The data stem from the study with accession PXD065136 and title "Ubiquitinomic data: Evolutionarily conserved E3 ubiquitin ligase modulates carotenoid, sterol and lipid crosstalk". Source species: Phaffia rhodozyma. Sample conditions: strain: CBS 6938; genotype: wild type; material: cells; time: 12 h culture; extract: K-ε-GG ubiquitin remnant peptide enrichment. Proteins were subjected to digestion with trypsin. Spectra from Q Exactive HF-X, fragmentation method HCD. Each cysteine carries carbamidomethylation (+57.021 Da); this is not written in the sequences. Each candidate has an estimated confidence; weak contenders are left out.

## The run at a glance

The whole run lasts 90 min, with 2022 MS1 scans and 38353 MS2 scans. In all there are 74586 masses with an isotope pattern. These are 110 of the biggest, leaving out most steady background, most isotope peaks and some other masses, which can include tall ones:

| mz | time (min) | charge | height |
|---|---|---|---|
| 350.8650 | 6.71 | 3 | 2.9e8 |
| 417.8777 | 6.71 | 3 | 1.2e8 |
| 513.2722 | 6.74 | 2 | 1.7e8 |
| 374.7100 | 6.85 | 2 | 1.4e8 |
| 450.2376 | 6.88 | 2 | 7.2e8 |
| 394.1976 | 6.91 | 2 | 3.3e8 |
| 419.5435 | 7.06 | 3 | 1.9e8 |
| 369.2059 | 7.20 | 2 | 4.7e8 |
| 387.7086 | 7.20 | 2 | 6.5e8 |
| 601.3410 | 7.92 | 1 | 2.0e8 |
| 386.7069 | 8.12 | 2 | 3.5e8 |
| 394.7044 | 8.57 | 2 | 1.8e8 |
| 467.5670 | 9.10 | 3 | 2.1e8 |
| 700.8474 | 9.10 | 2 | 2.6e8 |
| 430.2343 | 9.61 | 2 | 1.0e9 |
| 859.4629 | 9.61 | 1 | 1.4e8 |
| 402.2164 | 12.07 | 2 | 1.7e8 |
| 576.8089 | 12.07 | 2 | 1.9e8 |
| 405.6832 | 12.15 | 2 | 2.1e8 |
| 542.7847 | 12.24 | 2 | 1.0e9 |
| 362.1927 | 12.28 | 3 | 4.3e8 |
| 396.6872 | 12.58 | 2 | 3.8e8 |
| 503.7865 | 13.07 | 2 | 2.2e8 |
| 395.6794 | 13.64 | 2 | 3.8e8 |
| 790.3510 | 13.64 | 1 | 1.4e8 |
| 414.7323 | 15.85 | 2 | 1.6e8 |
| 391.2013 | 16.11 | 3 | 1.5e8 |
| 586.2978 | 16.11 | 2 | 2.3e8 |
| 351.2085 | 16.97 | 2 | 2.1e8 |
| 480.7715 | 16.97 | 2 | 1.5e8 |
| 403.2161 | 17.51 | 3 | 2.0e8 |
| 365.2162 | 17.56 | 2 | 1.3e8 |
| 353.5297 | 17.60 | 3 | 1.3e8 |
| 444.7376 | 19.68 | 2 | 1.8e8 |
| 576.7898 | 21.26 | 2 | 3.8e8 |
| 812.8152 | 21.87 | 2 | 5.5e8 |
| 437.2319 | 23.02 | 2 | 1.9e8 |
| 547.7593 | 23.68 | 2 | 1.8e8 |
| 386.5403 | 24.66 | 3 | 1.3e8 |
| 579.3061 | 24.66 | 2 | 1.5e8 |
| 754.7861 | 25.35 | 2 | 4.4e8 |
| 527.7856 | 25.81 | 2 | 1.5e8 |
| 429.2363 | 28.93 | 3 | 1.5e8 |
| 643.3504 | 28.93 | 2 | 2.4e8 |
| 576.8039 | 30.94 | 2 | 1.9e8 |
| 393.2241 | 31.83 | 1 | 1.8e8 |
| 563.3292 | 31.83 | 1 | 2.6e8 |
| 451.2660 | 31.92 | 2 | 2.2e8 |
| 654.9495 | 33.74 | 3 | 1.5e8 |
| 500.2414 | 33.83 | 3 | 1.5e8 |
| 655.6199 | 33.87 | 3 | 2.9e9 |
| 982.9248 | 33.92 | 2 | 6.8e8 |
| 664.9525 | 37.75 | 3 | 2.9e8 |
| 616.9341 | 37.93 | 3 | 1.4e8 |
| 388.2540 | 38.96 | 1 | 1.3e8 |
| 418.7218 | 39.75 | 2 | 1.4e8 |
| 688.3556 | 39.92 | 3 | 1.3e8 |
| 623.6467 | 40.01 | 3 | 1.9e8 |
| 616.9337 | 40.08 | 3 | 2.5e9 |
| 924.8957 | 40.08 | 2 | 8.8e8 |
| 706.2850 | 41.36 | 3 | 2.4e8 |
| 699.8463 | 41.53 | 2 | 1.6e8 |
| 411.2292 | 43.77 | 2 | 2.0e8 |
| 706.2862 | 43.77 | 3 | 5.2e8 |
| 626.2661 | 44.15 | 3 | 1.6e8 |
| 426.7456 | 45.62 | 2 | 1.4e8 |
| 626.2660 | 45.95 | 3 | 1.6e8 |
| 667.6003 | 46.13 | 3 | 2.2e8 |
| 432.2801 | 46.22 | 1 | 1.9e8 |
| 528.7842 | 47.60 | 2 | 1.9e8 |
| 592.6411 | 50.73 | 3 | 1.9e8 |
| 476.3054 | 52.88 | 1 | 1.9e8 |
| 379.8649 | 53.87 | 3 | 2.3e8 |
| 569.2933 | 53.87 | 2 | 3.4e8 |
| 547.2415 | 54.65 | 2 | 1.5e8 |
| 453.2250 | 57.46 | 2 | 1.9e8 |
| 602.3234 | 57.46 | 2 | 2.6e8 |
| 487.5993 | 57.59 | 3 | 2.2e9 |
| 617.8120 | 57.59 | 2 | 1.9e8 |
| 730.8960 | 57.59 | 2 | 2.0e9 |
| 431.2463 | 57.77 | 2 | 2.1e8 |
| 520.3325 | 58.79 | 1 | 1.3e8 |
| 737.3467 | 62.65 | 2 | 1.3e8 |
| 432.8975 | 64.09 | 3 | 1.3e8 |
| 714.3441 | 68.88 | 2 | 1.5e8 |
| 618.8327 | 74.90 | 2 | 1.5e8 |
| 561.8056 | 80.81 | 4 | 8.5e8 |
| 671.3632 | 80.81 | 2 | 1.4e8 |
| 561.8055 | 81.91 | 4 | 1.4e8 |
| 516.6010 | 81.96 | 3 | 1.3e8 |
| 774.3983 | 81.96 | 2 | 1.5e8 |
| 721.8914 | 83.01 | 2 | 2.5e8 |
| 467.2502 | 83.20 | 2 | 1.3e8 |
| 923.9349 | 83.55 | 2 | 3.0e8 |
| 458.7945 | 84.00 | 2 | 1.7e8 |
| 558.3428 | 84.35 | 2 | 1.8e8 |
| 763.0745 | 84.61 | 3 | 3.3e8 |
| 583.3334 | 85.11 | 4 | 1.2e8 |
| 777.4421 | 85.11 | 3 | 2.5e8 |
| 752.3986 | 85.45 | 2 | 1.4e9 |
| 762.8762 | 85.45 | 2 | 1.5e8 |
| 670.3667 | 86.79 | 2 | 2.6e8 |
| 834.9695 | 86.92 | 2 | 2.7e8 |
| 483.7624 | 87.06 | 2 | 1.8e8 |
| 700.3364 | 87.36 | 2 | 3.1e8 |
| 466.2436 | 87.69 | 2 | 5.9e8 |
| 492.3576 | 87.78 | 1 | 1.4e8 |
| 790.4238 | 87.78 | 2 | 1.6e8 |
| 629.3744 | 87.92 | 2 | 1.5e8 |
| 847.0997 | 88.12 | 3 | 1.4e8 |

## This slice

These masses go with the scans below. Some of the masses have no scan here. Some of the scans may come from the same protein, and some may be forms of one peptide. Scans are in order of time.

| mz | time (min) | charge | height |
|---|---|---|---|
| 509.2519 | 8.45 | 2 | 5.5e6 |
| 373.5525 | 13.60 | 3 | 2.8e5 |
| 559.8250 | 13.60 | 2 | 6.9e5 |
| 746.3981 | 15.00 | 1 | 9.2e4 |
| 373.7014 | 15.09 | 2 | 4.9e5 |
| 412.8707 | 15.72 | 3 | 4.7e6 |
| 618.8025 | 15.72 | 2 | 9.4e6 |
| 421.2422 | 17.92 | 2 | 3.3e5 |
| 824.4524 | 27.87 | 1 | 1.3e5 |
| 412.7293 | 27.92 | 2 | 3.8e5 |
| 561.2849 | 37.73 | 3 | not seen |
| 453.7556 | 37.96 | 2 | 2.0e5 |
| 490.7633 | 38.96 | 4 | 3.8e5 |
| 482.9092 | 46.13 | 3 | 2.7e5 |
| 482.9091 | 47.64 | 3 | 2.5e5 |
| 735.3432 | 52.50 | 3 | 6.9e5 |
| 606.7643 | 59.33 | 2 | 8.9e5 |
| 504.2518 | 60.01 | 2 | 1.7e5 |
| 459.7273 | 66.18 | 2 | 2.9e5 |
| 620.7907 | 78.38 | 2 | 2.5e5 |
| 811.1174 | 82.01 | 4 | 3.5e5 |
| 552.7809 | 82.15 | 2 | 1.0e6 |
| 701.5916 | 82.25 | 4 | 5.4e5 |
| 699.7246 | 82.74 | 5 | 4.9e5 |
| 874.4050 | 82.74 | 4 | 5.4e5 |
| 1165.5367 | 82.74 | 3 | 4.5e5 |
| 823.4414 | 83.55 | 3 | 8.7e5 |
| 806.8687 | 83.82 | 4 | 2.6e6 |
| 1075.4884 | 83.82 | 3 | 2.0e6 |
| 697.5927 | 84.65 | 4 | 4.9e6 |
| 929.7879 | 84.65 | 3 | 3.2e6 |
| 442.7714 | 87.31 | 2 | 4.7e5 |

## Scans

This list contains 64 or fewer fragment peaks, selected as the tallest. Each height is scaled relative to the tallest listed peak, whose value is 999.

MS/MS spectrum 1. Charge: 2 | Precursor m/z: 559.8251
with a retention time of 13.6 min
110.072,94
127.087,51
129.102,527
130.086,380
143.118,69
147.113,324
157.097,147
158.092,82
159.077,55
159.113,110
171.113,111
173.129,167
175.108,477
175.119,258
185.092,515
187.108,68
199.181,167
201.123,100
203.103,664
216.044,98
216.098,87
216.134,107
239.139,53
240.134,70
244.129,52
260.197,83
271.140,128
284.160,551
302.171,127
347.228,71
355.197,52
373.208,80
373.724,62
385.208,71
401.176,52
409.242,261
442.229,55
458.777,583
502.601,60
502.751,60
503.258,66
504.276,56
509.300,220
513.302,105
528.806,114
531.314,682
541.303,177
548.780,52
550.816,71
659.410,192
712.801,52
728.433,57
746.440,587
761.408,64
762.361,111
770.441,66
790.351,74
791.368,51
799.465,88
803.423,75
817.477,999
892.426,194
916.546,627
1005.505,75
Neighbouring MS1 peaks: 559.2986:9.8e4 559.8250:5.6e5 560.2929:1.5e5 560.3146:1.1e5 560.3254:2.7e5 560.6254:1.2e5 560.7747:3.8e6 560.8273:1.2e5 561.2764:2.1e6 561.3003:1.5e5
Ion assignments:
y8+: 817.477
y5+: 531.314
b2+: 203.103
y9+: 916.546
y7+: 746.440
y9++: 458.777
b3-H2O+: 284.160
y1-H2O+: 129.102
b2-H2O+: 185.092
a2+: 175.108
y1-NH3+: 130.086
y1+: 147.113
y8++: 409.242
y10++: 509.300
y6+: 659.410
internal-TV-CO: 173.129
b3+: 302.171
internal-VA: 171.113
internal-SK: 216.134
y5-H2O+: 513.302
internal-TV: 201.123
y8-H2O+: 799.465
y2+: 260.197
b4+: 373.208
y3+: 347.228
prec-H2O++: 550.816
internal-PSSL: 385.208
internal-VA-CO: 143.118
y7++: 373.724
y7-H2O+: 728.433
internal-AS: 159.077
b5-H2O+: 442.229
b4-H2O+: 355.197
Best candidate: TTVASKPSSLK
P(correct): 99%

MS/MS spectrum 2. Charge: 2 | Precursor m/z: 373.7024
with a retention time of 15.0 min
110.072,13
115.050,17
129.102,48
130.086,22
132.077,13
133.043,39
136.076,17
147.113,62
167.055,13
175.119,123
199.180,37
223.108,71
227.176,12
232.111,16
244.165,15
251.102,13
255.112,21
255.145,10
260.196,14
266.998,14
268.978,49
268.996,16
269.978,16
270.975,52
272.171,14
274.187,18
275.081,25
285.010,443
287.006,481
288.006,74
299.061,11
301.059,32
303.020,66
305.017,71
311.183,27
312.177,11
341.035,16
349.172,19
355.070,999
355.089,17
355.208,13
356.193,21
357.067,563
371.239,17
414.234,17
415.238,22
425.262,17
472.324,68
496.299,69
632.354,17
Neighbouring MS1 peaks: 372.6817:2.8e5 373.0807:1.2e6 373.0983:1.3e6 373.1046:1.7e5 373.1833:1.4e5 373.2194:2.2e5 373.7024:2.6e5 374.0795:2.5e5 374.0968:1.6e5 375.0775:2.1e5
Ion assignments:
y1+: 175.119
y4+: 472.324
immonium C(cam): 133.043
b3+: 275.081
y2+: 274.187
b2+: 115.050
y5+: 632.354
Best candidate: GGCVVVR
P(correct): 90%

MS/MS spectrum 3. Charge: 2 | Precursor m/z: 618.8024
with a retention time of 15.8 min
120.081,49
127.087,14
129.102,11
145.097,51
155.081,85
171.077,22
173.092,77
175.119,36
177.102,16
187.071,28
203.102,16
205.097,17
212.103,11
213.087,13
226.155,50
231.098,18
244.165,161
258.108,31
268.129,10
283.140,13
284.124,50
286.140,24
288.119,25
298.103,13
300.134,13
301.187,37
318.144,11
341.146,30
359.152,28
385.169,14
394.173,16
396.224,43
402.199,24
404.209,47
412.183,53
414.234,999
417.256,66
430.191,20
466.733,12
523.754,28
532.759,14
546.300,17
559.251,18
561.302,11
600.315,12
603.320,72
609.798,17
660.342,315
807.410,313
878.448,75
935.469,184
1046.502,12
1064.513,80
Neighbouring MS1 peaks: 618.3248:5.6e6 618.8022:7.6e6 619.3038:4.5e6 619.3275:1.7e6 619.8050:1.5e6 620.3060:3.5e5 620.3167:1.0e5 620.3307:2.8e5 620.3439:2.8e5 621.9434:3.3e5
Ion assignments:
y5+: 660.342
y6+: 807.410
y8+: 935.469
b2-H2O+: 155.081
y9+: 1064.513
b2+: 173.092
y7+: 878.448
y4+: 603.320
y2+: 417.256
b5-H2O+: 412.183
a2+: 145.097
b3-H2O+: 284.124
immonium F: 120.081
y6++: 404.209
y1+: 175.119
internal-EGA: 258.108
b4-H2O+: 341.146
y9-H2O++: 523.754
internal-EG: 187.071
b4+: 359.152
internal-TEG: 288.119
a5+: 402.199
b5+: 430.191
b6-H2O+: 559.251
internal-TE: 231.098
prec-H2O++: 609.798
y3+: 546.300
internal-FG: 205.097
internal-FG-CO: 177.102
internal-TE-CO: 203.102
y9++: 532.759
internal-TE-H2O: 213.087
y9-H2O+: 1046.502
Best candidate: ATEGAFGGEK[GG]R
P(correct): 99%

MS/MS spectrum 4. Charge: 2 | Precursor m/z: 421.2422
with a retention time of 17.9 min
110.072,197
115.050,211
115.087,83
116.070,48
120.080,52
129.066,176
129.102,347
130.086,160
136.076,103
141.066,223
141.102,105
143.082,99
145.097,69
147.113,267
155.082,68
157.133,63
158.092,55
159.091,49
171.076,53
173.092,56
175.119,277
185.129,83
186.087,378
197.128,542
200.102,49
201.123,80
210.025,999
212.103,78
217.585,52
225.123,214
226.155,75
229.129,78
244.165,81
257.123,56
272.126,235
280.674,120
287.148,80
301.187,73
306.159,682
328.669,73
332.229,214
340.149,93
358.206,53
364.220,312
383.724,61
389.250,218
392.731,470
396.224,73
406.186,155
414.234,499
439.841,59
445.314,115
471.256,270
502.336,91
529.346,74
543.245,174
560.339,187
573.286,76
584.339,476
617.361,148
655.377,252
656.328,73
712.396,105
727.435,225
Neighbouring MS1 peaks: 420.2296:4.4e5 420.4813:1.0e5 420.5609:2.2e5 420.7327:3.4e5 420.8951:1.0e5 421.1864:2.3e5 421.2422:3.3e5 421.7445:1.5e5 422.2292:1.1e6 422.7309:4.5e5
Ion assignments:
a2+: 197.128
y1+: 175.119
y3+: 389.250
b2+: 225.123
y5+: 617.361
b3+: 340.149
y4+: 502.336
y1-NH3+: 158.092
Best candidate: [Gln->pyro-Glu]-QLDLLTR
P(correct): 90%

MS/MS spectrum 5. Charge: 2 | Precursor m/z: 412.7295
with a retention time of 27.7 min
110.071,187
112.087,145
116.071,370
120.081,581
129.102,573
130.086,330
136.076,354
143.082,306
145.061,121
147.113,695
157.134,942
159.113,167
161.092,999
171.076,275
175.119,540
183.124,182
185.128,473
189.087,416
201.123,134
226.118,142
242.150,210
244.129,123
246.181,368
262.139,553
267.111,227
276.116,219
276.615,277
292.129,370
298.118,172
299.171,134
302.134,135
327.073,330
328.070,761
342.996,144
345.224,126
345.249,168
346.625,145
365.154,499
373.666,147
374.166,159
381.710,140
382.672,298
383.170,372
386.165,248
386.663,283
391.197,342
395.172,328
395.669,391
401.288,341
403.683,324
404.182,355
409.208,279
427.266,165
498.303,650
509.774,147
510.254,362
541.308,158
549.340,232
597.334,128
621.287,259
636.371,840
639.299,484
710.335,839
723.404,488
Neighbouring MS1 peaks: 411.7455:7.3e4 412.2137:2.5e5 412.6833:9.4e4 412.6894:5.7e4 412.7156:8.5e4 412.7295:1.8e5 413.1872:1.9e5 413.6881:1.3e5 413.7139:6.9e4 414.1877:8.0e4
Ion assignments:
a2+: 161.092
y6+: 636.371
y1+: 147.113
immonium F: 120.081
y1-H2O+: 129.102
y7+: 723.404
b2+: 189.087
internal-SGF: 292.129
y2+: 246.181
internal-SGFV: 391.197
y1-NH3+: 130.086
b2-H2O+: 171.076
y5+: 549.340
b3+: 276.116
y3+: 345.249
Best candidate: TSSGFVVK
P(correct): 99%

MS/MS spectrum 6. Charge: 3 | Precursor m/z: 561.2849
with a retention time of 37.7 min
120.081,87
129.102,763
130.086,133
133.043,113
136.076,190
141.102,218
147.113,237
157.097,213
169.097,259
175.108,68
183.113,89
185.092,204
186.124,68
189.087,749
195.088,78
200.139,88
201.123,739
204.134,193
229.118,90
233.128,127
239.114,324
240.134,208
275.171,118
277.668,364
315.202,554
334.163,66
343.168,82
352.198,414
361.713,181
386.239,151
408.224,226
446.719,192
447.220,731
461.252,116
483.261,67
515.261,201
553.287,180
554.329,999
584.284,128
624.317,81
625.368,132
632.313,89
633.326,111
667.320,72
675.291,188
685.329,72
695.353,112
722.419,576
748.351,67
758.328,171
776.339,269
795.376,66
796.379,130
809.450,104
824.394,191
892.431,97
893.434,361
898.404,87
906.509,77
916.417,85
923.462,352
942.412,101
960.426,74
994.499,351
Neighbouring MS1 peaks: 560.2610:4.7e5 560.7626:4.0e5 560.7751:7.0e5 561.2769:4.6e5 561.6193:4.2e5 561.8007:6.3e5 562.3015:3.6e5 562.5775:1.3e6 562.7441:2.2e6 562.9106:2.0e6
Ion assignments:
y6+: 554.329
y1-H2O+: 129.102
y2-NH3+: 201.123
y8+: 722.419
y3+: 315.202
b3+: 352.198
y6++: 277.668
b2+: 239.114
b6+: 776.339
internal-PA: 169.097
y1+: 147.113
internal-PAPAA: 408.224
internal-PA-CO: 141.102
internal-PS-CO: 157.097
internal-APA: 240.134
internal-PS: 185.092
b4+: 515.261
immonium Y: 136.076
b5+: 675.291
y8++: 361.713
b6-H2O+: 758.328
y4+: 386.239
y1-NH3+: 130.086
y7+: 625.368
immonium C(cam): 133.043
y9+: 809.450
b8-H2O+: 942.412
y10+: 906.509
b8+: 960.426
Best candidate: THLYCTPSPAPAAPAK
P(correct): 99%
Probably mixed in: KAVEAYWAGK (2+, m/z 561.80): b2+ 200.139, y2+ 204.134, y3+ 275.171, y4+ 461.252, y5+ 624.317, y6+ 695.353, y7+ 824.394, y8+ 923.462, y9+ 994.499

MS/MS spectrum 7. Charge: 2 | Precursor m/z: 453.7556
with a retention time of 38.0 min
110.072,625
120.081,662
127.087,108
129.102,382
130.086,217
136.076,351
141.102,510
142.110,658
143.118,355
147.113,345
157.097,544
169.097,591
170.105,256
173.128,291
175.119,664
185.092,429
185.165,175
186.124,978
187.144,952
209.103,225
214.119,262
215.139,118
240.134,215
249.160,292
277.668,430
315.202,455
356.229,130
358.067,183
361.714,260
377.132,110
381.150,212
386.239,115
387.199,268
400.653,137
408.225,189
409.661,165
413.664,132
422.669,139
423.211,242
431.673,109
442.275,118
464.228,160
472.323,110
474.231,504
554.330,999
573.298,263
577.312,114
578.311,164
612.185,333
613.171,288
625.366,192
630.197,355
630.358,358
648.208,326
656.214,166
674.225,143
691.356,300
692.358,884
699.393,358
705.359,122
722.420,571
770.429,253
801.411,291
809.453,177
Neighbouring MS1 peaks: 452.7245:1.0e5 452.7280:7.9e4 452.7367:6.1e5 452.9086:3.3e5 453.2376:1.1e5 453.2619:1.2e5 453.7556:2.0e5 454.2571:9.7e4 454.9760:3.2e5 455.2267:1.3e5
Compared with scan 6, the neutral mass is about 775.34 Da lighter. Recurring here: that scan's y3+, y4+, y6+, y6++, y7+, y8+, y8++ and y9+. Shifted by that mass: that scan's b8+ to 185.092 (b2+ here).
Ion assignments:
y6+: 554.330
y8+: 722.420
a2+: 157.097
y3+: 315.202
y6++: 277.668
b2+: 185.092
y1-H2O+: 129.102
y1+: 147.113
y8++: 361.714
y1-NH3+: 130.086
internal-APA: 240.134
y7+: 625.366
internal-PAPAA: 408.225
y9+: 809.453
y4+: 386.239
Best candidate: PSPAPAAPAK
P(correct): 99%

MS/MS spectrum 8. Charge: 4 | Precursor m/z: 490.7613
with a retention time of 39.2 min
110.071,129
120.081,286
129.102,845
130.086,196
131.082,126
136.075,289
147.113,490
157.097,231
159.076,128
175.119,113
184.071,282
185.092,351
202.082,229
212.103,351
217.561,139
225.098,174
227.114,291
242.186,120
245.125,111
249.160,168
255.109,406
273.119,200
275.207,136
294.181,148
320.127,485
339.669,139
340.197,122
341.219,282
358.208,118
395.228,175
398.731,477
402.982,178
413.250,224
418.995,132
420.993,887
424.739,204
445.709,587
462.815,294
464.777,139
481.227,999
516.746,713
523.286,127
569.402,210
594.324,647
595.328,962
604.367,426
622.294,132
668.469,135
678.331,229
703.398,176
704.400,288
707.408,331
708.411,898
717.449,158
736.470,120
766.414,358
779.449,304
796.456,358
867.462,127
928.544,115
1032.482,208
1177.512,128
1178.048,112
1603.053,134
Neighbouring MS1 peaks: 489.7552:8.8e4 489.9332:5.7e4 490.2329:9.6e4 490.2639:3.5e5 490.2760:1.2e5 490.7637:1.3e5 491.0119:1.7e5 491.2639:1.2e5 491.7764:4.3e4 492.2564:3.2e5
Ion assignments:
b9++: 481.227
y1-H2O+: 129.102
b10++: 516.746
b8++: 445.709
y1+: 147.113
y5+: 604.367
b6+: 678.331
b10+: 1032.482
y1-NH3+: 130.086
b2+: 225.098
y6+: 717.449
b6++: 339.669
y8++: 464.777
y2+: 275.207
b12++: 622.294
immonium H: 110.071
y8+: 928.544
Best candidate: SHRPAEPDAAPNLSELKK
P(correct): 99%

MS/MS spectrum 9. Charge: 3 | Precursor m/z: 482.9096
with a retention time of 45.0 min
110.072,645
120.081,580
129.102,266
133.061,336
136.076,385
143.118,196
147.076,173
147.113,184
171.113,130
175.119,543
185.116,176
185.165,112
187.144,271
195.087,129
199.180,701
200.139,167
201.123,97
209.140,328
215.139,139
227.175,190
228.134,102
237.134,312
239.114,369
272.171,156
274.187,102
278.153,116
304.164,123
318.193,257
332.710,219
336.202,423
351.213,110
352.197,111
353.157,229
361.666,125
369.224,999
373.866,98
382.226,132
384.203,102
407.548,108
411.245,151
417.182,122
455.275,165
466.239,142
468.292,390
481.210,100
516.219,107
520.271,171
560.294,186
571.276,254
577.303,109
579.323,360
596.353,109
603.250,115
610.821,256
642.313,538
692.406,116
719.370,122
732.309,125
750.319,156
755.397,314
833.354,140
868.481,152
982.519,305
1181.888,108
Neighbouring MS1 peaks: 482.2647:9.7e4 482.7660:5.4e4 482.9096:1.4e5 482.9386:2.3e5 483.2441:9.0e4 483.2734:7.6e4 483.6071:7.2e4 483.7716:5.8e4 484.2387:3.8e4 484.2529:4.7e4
Ion assignments:
y3+: 369.224
immonium H: 110.072
immonium F: 120.081
y1+: 175.119
y4+: 468.292
immonium Y: 136.076
y5-NH3+: 579.323
b4+: 353.157
y3++: 185.116
y2+: 272.171
b7+: 750.319
b8-H2O+: 833.354
b7-H2O+: 732.309
b8-H2O++: 417.182
b6+: 603.250
y3-NH3+: 352.197
y3-H2O+: 351.213
y5+: 596.353
b5+: 516.219
b9-H2O++: 481.210
Best candidate: SGAHYSFTQVPPR
P(correct): 99%

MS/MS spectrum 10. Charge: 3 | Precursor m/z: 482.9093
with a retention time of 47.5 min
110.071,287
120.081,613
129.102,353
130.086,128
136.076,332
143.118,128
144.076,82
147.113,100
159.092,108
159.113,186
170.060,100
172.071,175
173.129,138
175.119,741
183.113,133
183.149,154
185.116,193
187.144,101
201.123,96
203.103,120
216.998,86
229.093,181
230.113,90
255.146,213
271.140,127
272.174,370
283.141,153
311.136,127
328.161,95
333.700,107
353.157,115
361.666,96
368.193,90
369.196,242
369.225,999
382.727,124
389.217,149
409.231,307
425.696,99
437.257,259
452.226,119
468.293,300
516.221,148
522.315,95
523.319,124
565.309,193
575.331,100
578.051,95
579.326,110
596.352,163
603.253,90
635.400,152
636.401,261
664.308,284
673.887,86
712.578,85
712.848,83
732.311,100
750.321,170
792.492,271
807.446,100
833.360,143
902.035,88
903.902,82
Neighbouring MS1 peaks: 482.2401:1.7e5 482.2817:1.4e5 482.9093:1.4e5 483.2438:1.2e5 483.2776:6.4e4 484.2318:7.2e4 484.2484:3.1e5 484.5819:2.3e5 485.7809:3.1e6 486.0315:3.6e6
Same precursor as scan 9, but 2 min later. Shared peaks include that scan's b6+, b7+, y1+, y2+, y3+, y3++, y4+ and y5+.
Ion assignments:
y3+: 369.225
y1+: 175.119
immonium F: 120.081
y2+: 272.174
immonium Y: 136.076
y4+: 468.293
immonium H: 110.071
y2-NH3+: 255.146
y3++: 185.116
b7+: 750.321
y5+: 596.352
b5+: 516.221
b8-H2O+: 833.360
b4+: 353.157
y5-NH3+: 579.326
b7-H2O+: 732.311
internal-TQ: 230.113
b6+: 603.253
Best candidate: SGAHYSFTQVPPR
P(correct): 99%

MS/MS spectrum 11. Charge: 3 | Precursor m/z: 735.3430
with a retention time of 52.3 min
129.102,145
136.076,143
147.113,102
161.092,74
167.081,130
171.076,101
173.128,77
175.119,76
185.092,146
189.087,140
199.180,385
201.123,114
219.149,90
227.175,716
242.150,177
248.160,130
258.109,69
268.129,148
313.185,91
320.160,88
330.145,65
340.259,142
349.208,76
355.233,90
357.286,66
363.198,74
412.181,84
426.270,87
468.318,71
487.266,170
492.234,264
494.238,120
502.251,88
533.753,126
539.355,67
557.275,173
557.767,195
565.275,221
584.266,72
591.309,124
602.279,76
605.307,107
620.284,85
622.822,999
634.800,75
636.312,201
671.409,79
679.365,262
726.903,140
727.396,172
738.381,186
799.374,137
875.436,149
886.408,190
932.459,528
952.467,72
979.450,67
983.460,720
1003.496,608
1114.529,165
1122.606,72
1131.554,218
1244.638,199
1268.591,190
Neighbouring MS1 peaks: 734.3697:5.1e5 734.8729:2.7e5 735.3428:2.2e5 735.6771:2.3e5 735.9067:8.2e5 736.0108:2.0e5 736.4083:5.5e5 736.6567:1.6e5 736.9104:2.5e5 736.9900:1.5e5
Ion assignments:
y9+: 983.460
y9++: 492.234
y5+: 565.275
y6+: 636.312
y8+: 886.408
y12+: 1268.591
immonium Y: 136.076
b2+: 189.087
y7+: 799.374
y10-H2O++: 533.753
y4+: 494.238
b2-H2O+: 171.076
b7+: 620.284
y1+: 175.119
b7-H2O+: 602.279
y12++: 634.800
y3+: 363.198
a2+: 161.092
b3-H2O+: 258.109
Best candidate: STSTATASAASPSTPSYAAMTSR
P(correct): 99%

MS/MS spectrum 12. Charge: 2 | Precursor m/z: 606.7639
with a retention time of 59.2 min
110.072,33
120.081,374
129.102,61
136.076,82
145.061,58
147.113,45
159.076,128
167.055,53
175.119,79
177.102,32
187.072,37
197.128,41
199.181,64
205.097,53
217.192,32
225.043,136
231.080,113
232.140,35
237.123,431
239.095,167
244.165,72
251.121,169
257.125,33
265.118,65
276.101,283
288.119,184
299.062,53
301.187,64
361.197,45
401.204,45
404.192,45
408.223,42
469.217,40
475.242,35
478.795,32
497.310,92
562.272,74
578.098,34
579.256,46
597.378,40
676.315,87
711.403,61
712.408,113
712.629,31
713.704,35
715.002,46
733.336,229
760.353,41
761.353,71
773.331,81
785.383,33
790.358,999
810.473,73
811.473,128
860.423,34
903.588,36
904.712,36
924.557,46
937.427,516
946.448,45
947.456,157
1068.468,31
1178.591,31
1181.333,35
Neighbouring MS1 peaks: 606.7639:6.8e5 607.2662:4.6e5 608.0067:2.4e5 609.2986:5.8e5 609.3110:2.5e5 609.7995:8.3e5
Ion assignments:
y7+: 790.358
y8+: 937.427
immonium F: 120.081
b3+: 276.101
y6+: 733.336
y5+: 676.315
y7-NH3+: 773.331
y1+: 175.119
y4+: 562.272
b2+: 145.061
internal-FG: 205.097
y2+: 361.197
y8++: 469.217
y3+: 475.242
internal-FG-CO: 177.102
y9+: 1068.468
Best candidate: SGMFGGNSNWR
P(correct): 99%
Probably mixed in: TGEIVDVPVGPK (2+, m/z 605.84): y1+ 147.113, b2+ 159.076, y2+ 244.165, b3+ 288.119, y3+ 301.187, b4+ 401.204, y5+ 497.310, y7+ 711.403, y8+ 810.473

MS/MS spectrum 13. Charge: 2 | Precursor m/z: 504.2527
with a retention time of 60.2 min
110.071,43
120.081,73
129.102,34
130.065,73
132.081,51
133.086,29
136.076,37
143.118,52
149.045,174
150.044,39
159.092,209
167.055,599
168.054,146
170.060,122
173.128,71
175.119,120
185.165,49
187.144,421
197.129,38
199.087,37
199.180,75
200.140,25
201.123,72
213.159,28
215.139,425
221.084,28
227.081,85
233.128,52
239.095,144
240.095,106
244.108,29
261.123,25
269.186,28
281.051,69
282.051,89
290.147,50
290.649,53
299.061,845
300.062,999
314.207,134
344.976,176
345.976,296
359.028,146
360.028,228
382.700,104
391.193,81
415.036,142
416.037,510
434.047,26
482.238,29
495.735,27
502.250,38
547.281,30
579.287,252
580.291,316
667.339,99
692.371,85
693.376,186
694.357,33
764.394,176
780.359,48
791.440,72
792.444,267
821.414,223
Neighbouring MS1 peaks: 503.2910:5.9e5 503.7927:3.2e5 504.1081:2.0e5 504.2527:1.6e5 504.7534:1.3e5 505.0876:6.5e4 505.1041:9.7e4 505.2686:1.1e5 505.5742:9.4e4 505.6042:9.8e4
Ion assignments:
y7+: 821.414
immonium W: 159.092
y6+: 764.394
y1+: 175.119
y6++: 382.700
y5+: 667.339
y3+: 391.193
immonium Y: 136.076
b2+: 244.108
prec-NH3++: 495.735
Best candidate: WGPYLSER
P(correct): 90%

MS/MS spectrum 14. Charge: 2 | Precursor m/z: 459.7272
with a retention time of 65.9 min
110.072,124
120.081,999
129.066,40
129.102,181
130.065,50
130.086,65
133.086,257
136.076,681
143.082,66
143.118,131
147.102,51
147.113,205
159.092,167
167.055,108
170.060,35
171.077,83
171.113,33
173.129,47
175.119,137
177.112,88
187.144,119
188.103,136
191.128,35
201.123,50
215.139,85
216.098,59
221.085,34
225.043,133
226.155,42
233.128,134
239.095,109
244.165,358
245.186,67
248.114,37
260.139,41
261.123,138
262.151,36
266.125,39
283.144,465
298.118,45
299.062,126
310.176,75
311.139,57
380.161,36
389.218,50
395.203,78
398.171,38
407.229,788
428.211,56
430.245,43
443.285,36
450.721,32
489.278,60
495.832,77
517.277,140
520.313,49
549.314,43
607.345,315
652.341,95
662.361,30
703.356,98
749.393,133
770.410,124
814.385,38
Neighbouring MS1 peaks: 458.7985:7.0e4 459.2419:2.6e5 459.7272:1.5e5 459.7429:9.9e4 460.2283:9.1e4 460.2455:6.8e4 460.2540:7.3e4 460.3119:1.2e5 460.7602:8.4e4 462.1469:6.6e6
Ion assignments:
y2+: 244.165
y1+: 147.113
y1-H2O+: 129.102
immonium W: 159.092
y4+: 517.277
a2+: 188.103
y5+: 703.356
y1-NH3+: 130.086
b2+: 216.098
y3+: 430.245
y2-H2O+: 226.155
prec-H2O++: 450.721
Best candidate: NTWSWPK
P(correct): 98%
Probably mixed in: FYSLPYK (2+, m/z 459.24): y2+ 310.176, b2+ 311.139, b3+ 398.171, y3+ 407.229, y4+ 520.313, y5+ 607.345, y6+ 770.410

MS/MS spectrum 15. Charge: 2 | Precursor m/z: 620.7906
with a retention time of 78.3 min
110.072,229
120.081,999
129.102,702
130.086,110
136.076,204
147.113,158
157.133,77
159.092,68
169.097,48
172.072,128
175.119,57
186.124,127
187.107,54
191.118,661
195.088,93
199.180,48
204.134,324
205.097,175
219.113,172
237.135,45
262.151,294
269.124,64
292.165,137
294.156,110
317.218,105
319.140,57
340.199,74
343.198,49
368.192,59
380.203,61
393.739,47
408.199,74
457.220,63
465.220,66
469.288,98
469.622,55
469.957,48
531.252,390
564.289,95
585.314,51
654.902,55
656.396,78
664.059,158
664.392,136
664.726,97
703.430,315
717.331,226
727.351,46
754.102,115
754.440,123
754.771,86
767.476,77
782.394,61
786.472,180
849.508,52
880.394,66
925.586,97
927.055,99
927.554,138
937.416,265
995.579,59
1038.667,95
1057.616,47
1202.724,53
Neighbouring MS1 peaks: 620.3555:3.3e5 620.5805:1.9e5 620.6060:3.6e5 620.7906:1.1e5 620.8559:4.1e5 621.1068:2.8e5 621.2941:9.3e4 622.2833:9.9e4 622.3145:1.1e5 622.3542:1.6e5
Ion assignments:
immonium F: 120.081
y5+: 531.252
y2+: 262.151
y8+: 937.416
y6+: 717.331
immonium Y: 136.076
b2+: 205.097
immonium W: 159.092
y7+: 880.394
y1+: 175.119
Best candidate: FGVGYWPGDSR
P(correct): 99%

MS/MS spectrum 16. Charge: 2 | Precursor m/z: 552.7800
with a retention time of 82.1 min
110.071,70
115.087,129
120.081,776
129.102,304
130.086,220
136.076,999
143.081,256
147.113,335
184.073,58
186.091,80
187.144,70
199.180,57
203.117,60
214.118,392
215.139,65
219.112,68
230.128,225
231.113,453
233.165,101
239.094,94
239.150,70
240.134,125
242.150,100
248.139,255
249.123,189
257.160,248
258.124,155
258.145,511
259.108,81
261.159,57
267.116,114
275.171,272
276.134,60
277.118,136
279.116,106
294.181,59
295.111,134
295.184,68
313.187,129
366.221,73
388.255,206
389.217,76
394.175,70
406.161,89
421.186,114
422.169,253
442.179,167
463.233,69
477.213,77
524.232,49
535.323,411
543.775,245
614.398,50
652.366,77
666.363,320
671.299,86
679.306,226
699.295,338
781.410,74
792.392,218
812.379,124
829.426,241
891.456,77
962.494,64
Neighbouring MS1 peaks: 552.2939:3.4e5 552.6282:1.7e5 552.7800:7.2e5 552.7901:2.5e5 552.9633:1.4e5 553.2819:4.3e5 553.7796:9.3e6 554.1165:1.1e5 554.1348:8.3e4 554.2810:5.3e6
Ion assignments:
immonium Y: 136.076
immonium F: 120.081
y2-NH3+: 258.145
y4+: 535.323
b5-H2O+: 699.295
y1+: 147.113
y5+: 666.363
y1-H2O+: 129.102
y2+: 275.171
a2+: 248.139
b3-NH3+: 422.169
y2-H2O+: 257.160
prec-H2O++: 543.775
y6+: 829.426
y1-NH3+: 130.086
y3+: 388.255
internal-FYM: 442.179
b2-H2O+: 258.124
internal-YM: 295.111
b6-H2O+: 812.379
internal-YM-CO: 267.116
b3-H2O+: 421.186
internal-MF: 279.116
internal-FI-CO: 233.165
internal-IQ: 242.150
b2-NH3+: 259.108
internal-FIQ: 389.217
b2+: 276.134
internal-FI: 261.159
Best candidate: QFYMFIQK
P(correct): 99%

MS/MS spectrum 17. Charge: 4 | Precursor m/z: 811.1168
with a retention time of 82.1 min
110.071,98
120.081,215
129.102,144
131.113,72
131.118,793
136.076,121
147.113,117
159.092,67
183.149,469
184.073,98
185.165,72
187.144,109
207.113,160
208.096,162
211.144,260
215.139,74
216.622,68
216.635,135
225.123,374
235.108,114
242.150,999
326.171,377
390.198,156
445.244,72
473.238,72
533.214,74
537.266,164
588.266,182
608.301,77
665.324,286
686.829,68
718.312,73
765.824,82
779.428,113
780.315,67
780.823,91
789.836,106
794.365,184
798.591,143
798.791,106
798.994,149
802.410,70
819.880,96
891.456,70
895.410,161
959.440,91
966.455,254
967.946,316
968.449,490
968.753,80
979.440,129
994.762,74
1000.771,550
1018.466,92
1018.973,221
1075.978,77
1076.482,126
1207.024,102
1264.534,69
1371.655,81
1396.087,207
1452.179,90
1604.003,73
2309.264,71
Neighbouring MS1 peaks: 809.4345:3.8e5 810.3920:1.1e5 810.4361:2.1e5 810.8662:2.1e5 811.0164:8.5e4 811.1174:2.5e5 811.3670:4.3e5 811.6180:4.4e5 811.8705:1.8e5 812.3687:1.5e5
Ion assignments:
b2+: 242.150
y17++ isotope: 968.449
internal-PLD: 326.171
b2-NH3+: 225.123
y17++: 967.946
y7+: 665.324
y10+: 966.455
y18++ isotope: 1018.973
immonium F: 120.081
y8+: 794.365
internal-PLDFD: 588.266
y5+: 537.266
y9+: 895.410
y4+: 390.198
y1-H2O+: 129.102
y19++ isotope: 1076.482
immonium Y: 136.076
y1+: 147.113
immonium H: 110.071
y18++: 1018.466
y17-NH3++: 959.440
y12+: 1371.655
y19++: 1075.978
y6+: 608.301
internal-PLDF: 473.238
Best candidate: LQPLDFDNM[Oxidation]DTPAEHEYK[GG]ATEGAFGGEK via the M+1 peak
P(correct): 80%
Competing matches: LQPLDFDN[Deamidated]M[Oxidation]DTPAEHEYK[GG]ATEGAFGGEK - 5%; anything else - 15%
Deamidation and a 13C precursor both add about 1 Da.

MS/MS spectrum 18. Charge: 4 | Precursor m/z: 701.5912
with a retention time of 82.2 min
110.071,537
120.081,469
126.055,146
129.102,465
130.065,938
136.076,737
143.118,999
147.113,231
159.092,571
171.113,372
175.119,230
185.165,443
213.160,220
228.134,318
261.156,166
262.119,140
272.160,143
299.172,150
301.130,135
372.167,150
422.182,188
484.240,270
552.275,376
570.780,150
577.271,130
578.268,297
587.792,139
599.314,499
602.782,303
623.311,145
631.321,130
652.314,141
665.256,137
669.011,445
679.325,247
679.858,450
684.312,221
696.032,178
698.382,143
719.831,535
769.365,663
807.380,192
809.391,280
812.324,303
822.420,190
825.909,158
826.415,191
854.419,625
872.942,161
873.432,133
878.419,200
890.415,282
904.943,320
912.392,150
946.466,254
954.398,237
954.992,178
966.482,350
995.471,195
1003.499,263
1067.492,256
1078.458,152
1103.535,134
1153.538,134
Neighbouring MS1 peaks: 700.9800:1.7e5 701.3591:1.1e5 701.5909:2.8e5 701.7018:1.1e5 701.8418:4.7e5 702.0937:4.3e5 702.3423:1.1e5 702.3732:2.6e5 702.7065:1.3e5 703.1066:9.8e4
Ion assignments:
a2+: 143.118
immonium Y: 136.076
y13++: 769.365
y15++: 854.419
immonium W: 159.092
immonium H: 110.071
y12++: 719.831
internal-LV-CO: 185.165
b2+: 171.113
y16++: 904.943
b3+: 228.134
y10++: 602.782
y5+: 578.268
y8-CH4SO+: 890.415
b9+: 809.391
y9-CH4SO+: 1003.499
y9+: 1067.492
y6+: 679.325
y1+: 175.119
y11++: 684.312
internal-LV: 213.160
y24+++: 878.419
b10+: 995.471
y7+: 807.380
y14++ isotope: 826.415
y15-CH4SO++: 822.420
y3+: 422.182
y16-CH4SO++: 872.942
y14++: 825.909
b4+: 299.172
y10-CH4SO++: 570.780
internal-AYH: 372.167
internal-TGL: 272.160
y11-CH4SO++: 652.314
internal-YH: 301.130
b12+: 1153.538
b12++: 577.271
Best candidate: GLGASHQTGWTGLVAYHIM[Oxidation]QTGVSCR
P(correct): 99%

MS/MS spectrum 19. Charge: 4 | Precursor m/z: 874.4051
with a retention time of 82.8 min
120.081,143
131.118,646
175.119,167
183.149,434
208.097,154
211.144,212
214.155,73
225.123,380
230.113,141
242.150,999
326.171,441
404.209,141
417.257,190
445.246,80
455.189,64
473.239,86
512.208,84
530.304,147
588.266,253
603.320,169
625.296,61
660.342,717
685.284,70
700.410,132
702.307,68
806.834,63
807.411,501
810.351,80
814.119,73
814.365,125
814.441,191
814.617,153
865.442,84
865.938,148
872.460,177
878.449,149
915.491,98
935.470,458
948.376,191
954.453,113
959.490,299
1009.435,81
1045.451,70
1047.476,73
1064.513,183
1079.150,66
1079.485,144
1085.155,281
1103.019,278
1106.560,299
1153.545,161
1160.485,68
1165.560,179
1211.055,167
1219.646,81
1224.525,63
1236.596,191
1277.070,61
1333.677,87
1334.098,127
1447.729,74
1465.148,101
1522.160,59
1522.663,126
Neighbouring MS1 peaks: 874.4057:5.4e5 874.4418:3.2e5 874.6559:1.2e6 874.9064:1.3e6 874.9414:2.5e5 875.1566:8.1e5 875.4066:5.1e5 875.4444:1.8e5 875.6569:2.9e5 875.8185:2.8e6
Compared with scan 3, the neutral mass is about 2258.00 Da heavier. The peaks in common include scan 3's y2+, y4+, y5+, y6+, y6++, y7+, y8+ and y9+.
Ion assignments:
b2+: 242.150
y5+: 660.342
y6+: 807.411
y8+: 935.470
internal-PLD: 326.171
internal-PL-CO: 183.149
b2-NH3+: 225.123
y27+++: 1085.155
y18++: 1103.019
internal-PLDFD: 588.266
internal-PL: 211.144
y11+: 1236.596
y2+: 417.257
y9+: 1064.513
y10+: 1165.560
y4+: 603.320
y1+: 175.119
y20++: 1211.055
y19++: 1153.545
y27++++ 2nd isotope: 814.617
y7+: 878.449
immonium F: 120.081
y6++: 404.209
y25++ isotope: 1522.663
y27++++ isotope: 814.365
y15++: 954.453
internal-PLDF: 473.239
a2+: 214.155
y27++++: 814.119
y9-NH3+: 1047.476
internal-PLDFDN: 702.307
y25++: 1522.160
Best candidate: LQPLDFDNMDTPAEHEYK[GG]ATEGAFGGEK[GG]R
P(correct): 85%
Competing matches: anything else - 15%

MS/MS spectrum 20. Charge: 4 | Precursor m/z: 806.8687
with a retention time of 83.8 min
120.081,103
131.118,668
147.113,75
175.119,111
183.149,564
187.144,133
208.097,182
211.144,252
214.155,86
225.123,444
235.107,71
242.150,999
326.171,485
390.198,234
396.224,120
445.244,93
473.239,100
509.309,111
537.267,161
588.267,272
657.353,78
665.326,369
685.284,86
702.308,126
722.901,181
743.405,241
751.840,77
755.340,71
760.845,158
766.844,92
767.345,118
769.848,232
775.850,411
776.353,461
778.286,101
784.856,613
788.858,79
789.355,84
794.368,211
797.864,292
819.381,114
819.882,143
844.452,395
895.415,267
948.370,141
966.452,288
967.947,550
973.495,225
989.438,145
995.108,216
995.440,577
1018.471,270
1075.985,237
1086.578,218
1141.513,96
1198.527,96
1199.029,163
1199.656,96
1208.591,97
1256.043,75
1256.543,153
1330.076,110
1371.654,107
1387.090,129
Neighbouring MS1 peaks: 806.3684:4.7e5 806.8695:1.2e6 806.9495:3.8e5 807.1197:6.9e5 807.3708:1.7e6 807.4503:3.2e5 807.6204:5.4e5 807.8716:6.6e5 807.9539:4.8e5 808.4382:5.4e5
Against scan 19, the neutral mass is about 270.15 Da lighter. The peaks in common include scan 19's b2+. Shifted by that mass: scan 19's y2+ to 147.113 (y1+ here), y5+ to 390.198 (y4+ here), y6+ to 537.267 (y5+ here), y8+ to 665.326 (y7+ here), y9+ to 794.368 (y8+ here).
Ion assignments:
b2+: 242.150
y26+++ isotope: 995.440
y17++: 967.947
internal-PLD: 326.171
y8-H2O+: 776.353
b2-NH3+: 225.123
y7+: 665.326
y10+: 966.452
internal-PLDFD: 588.267
y18++: 1018.471
y9+: 895.415
y19++: 1075.985
y4+: 390.198
y26+++: 995.108
y8+: 794.368
y21++ isotope: 1199.029
y5+: 537.267
y22++ isotope: 1256.543
y14++ isotope: 819.882
y24++: 1387.090
internal-PLDFDN: 702.308
y14++: 819.381
y12+: 1371.654
immonium F: 120.081
internal-PLDF: 473.239
y11+: 1208.591
y21++: 1198.527
y20++: 1141.513
a2+: 214.155
y22++: 1256.043
y1+: 147.113
Best candidate: LQPLDFDNMDTPAEHEYK[GG]ATEGAFGGEK
P(correct): 99%

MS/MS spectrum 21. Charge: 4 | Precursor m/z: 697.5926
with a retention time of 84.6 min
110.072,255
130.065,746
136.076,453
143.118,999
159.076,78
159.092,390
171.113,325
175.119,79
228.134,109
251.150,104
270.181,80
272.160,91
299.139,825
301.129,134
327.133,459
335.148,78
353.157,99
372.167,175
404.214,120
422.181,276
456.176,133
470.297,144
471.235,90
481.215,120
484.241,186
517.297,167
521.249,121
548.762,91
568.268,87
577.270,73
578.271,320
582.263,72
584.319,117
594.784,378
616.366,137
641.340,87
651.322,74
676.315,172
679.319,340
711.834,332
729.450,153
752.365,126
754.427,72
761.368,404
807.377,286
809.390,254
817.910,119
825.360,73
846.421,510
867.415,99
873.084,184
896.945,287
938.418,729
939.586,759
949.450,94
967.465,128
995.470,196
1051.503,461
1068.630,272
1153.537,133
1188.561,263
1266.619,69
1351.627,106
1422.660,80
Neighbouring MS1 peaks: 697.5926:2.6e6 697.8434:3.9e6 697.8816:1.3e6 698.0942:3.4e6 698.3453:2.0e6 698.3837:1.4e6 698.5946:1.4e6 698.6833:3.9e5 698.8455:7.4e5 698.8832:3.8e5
Relative to scan 18, this peptide measures about 15.99 Da lighter. Shared peaks include scan 18's b10+, b12+, b12++, y1+, y3+, y5+, y6+ and y7+. Moved by the same mass, divided by the ion's charge: scan 18's y9+ to 1051.503, y10++ to 594.784, y11++ to 676.315, y12++ to 711.834, y13++ to 761.368.
Ion assignments:
a2+: 143.118
y8+: 938.418
y15++: 846.421
y9+: 1051.503
immonium Y: 136.076
y13++: 761.368
immonium W: 159.092
y10++: 594.784
y6+: 679.319
y12++: 711.834
b2+: 171.113
y5+: 578.271
y16++: 896.945
y7+: 807.377
y3+: 422.181
y10+: 1188.561
immonium H: 110.072
b9+: 809.390
b10+: 995.470
y24+++: 873.084
internal-AYH: 372.167
y11++: 676.315
internal-YH: 301.129
b12+: 1153.537
b8+: 752.365
y4+: 521.249
y14++: 817.910
b3+: 228.134
y11+: 1351.627
internal-HI: 251.150
internal-SHQ: 353.157
b11++: 548.762
internal-TGL: 272.160
internal-VAYH: 471.235
b12-H2O++: 568.268
internal-GLV: 270.181
y12+: 1422.660
y1+: 175.119
internal-AS: 159.076
y2+: 335.148
b7+: 651.322
b12++: 577.270
b13+: 1266.619
Best candidate: GLGASHQTGWTGLVAYHIMQTGVSCR
P(correct): 99%
Probably mixed in: YYEPILVIGAEK (2+, m/z 697.88): b2+ 327.133, y4+ 404.214, b3+ 456.176, y5+ 517.297, y6+ 616.366, y7+ 729.450, y9+ 939.586, y10+ 1068.630

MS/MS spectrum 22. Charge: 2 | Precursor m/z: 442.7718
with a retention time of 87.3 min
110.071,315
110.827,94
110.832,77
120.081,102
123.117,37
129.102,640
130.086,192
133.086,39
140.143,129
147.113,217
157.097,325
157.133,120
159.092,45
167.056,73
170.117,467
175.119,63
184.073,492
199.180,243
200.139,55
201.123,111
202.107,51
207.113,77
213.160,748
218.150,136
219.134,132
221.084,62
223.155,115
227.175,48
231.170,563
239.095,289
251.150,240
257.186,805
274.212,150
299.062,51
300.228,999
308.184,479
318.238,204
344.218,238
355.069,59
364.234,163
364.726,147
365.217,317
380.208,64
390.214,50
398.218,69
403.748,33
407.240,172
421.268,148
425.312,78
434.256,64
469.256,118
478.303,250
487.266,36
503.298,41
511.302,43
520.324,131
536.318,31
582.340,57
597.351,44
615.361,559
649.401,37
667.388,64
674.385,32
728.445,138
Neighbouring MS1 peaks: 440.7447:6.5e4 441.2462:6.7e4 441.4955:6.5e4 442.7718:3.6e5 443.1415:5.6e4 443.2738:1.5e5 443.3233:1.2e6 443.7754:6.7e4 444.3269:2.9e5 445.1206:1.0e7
Ion assignments:
a1+: 129.102
y5+: 615.361
y5++: 308.184
b1+: 157.097
y3+: 365.217
immonium H: 110.071
y4+: 478.303
y1+: 147.113
y1-NH3+: 130.086
b3+: 407.240
internal-IHI: 364.234
y6++: 364.726
y6+: 728.445
y2+: 218.150
b4+: 520.324
internal-HIFA: 469.256
y2-NH3+: 201.123
immonium F: 120.081
internal-HIF: 398.218
prec-NH3++: 434.256
b5+: 667.388
y2-H2O+: 200.139
internal-IHIF: 511.302
Best candidate: [Carbamyl]-LIHIFAK
P(correct): 85%
Competing matches: anything else - 15%

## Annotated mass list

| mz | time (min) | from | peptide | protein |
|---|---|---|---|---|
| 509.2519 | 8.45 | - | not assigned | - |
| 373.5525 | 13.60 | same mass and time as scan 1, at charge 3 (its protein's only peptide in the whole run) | TTVASKPSSLK | Apoptosis inhibitor IAP1 and related BIR domain proteins (A0A0F7SHN9) (rests on one peptide) |
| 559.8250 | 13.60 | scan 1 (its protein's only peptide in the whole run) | TTVASKPSSLK | Apoptosis inhibitor IAP1 and related BIR domain proteins (A0A0F7SHN9) (rests on one peptide) |
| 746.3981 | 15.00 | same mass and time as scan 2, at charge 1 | GGCVVVR | Glycoside hydrolase family 63 protein (A0A0F7SUM5) |
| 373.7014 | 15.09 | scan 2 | GGCVVVR | Glycoside hydrolase family 63 protein (A0A0F7SUM5) |
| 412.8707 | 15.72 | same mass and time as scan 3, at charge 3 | ATEGAFGGEK[GG]R | CTX-RELATED TYPE I TRANSMEMBRANE PROTEIN (A0A0F7SG80) |
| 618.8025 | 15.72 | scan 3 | ATEGAFGGEK[GG]R | CTX-RELATED TYPE I TRANSMEMBRANE PROTEIN (A0A0F7SG80) |
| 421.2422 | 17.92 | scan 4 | [Gln->pyro-Glu]-QLDLLTR | Glycoside hydrolase family 63 protein (A0A0F7SUM5) |
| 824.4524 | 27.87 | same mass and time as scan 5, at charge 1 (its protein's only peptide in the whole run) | TSSGFVVK | Nonmuscle myosin heavy chain b (A0A0F7SKE8) (rests on one peptide) |
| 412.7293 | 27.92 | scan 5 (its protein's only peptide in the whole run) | TSSGFVVK | Nonmuscle myosin heavy chain b (A0A0F7SKE8) (rests on one peptide) |
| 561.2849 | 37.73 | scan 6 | THLYCTPSPAPAAPAK | Glycoside hydrolase family 63 protein (A0A0F7SUM5) |
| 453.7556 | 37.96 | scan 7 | PSPAPAAPAK | Glycoside hydrolase family 63 protein (A0A0F7SUM5) |
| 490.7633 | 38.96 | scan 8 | SHRPAEPDAAPNLSELKK | Glycoside hydrolase family 63 protein (A0A0F7SUM5) |
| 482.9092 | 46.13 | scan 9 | SGAHYSFTQVPPR | Glycoside hydrolase family 63 protein (A0A0F7SUM5) |
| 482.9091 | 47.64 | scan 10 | SGAHYSFTQVPPR | Glycoside hydrolase family 63 protein (A0A0F7SUM5) |
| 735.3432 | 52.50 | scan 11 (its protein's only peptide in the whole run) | STSTATASAASPSTPSYAAMTSR | Phosphatidyl-N-methylethanolamine N-methyltransferase (A0A0F7SV36) (rests on one peptide) |
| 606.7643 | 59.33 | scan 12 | SGMFGGNSNWR | Glycoside hydrolase family 63 protein (A0A0F7SUM5) |
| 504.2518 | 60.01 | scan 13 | WGPYLSER | Glycoside hydrolase family 63 protein (A0A0F7SUM5) |
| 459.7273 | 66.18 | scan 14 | NTWSWPK | Glycoside hydrolase family 63 protein (A0A0F7SUM5) |
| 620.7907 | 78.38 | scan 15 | FGVGYWPGDSR | Glycoside hydrolase family 63 protein (A0A0F7SUM5) |
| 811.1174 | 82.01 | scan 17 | LQPLDFDNM[Oxidation]DTPAEHEYK[GG]ATEGAFGGEK via the M+1 peak (uncertain) | CTX-RELATED TYPE I TRANSMEMBRANE PROTEIN (A0A0F7SG80) |
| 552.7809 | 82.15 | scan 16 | QFYMFIQK | Glycoside hydrolase family 63 protein (A0A0F7SUM5) |
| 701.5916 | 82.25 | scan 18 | GLGASHQTGWTGLVAYHIM[Oxidation]QTGVSCR | Glycoside hydrolase family 63 protein (A0A0F7SUM5) |
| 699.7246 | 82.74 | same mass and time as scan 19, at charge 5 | LQPLDFDNMDTPAEHEYK[GG]ATEGAFGGEK[GG]R | CTX-RELATED TYPE I TRANSMEMBRANE PROTEIN (A0A0F7SG80) |
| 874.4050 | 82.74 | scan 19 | LQPLDFDNMDTPAEHEYK[GG]ATEGAFGGEK[GG]R | CTX-RELATED TYPE I TRANSMEMBRANE PROTEIN (A0A0F7SG80) |
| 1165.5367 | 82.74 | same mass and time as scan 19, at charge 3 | LQPLDFDNMDTPAEHEYK[GG]ATEGAFGGEK[GG]R | CTX-RELATED TYPE I TRANSMEMBRANE PROTEIN (A0A0F7SG80) |
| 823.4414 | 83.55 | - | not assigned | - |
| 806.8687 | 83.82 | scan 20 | LQPLDFDNMDTPAEHEYK[GG]ATEGAFGGEK | CTX-RELATED TYPE I TRANSMEMBRANE PROTEIN (A0A0F7SG80) |
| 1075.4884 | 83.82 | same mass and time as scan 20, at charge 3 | LQPLDFDNMDTPAEHEYK[GG]ATEGAFGGEK | CTX-RELATED TYPE I TRANSMEMBRANE PROTEIN (A0A0F7SG80) |
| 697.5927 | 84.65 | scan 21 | GLGASHQTGWTGLVAYHIMQTGVSCR | Glycoside hydrolase family 63 protein (A0A0F7SUM5) |
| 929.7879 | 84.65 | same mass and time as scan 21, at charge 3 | GLGASHQTGWTGLVAYHIMQTGVSCR | Glycoside hydrolase family 63 protein (A0A0F7SUM5) |
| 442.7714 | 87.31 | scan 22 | [Carbamyl]-LIHIFAK | Glycoside hydrolase family 63 protein (A0A0F7SUM5) |

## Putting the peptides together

- Scans 2, 4, 6, 7, 8, 9, 10, 12, 13, 14, 15, 16, 18, 21 and 22: 13 peptides of Glycoside hydrolase family 63 protein (A0A0F7SUM5, Phaffia rhodozyma). These scans cover residues 151-158, 338-344, 370-385, 433-450, 517-536, 599-606, 673-679, 969-990, 1041-1047 and 1085-1110 of its 1159 residues.
- Scans 3, 17, 19 and 20: 3 peptides of CTX-RELATED TYPE I TRANSMEMBRANE PROTEIN (A0A0F7SG80, Phaffia rhodozyma). These scans cover residues 277-305 of its 468 residues.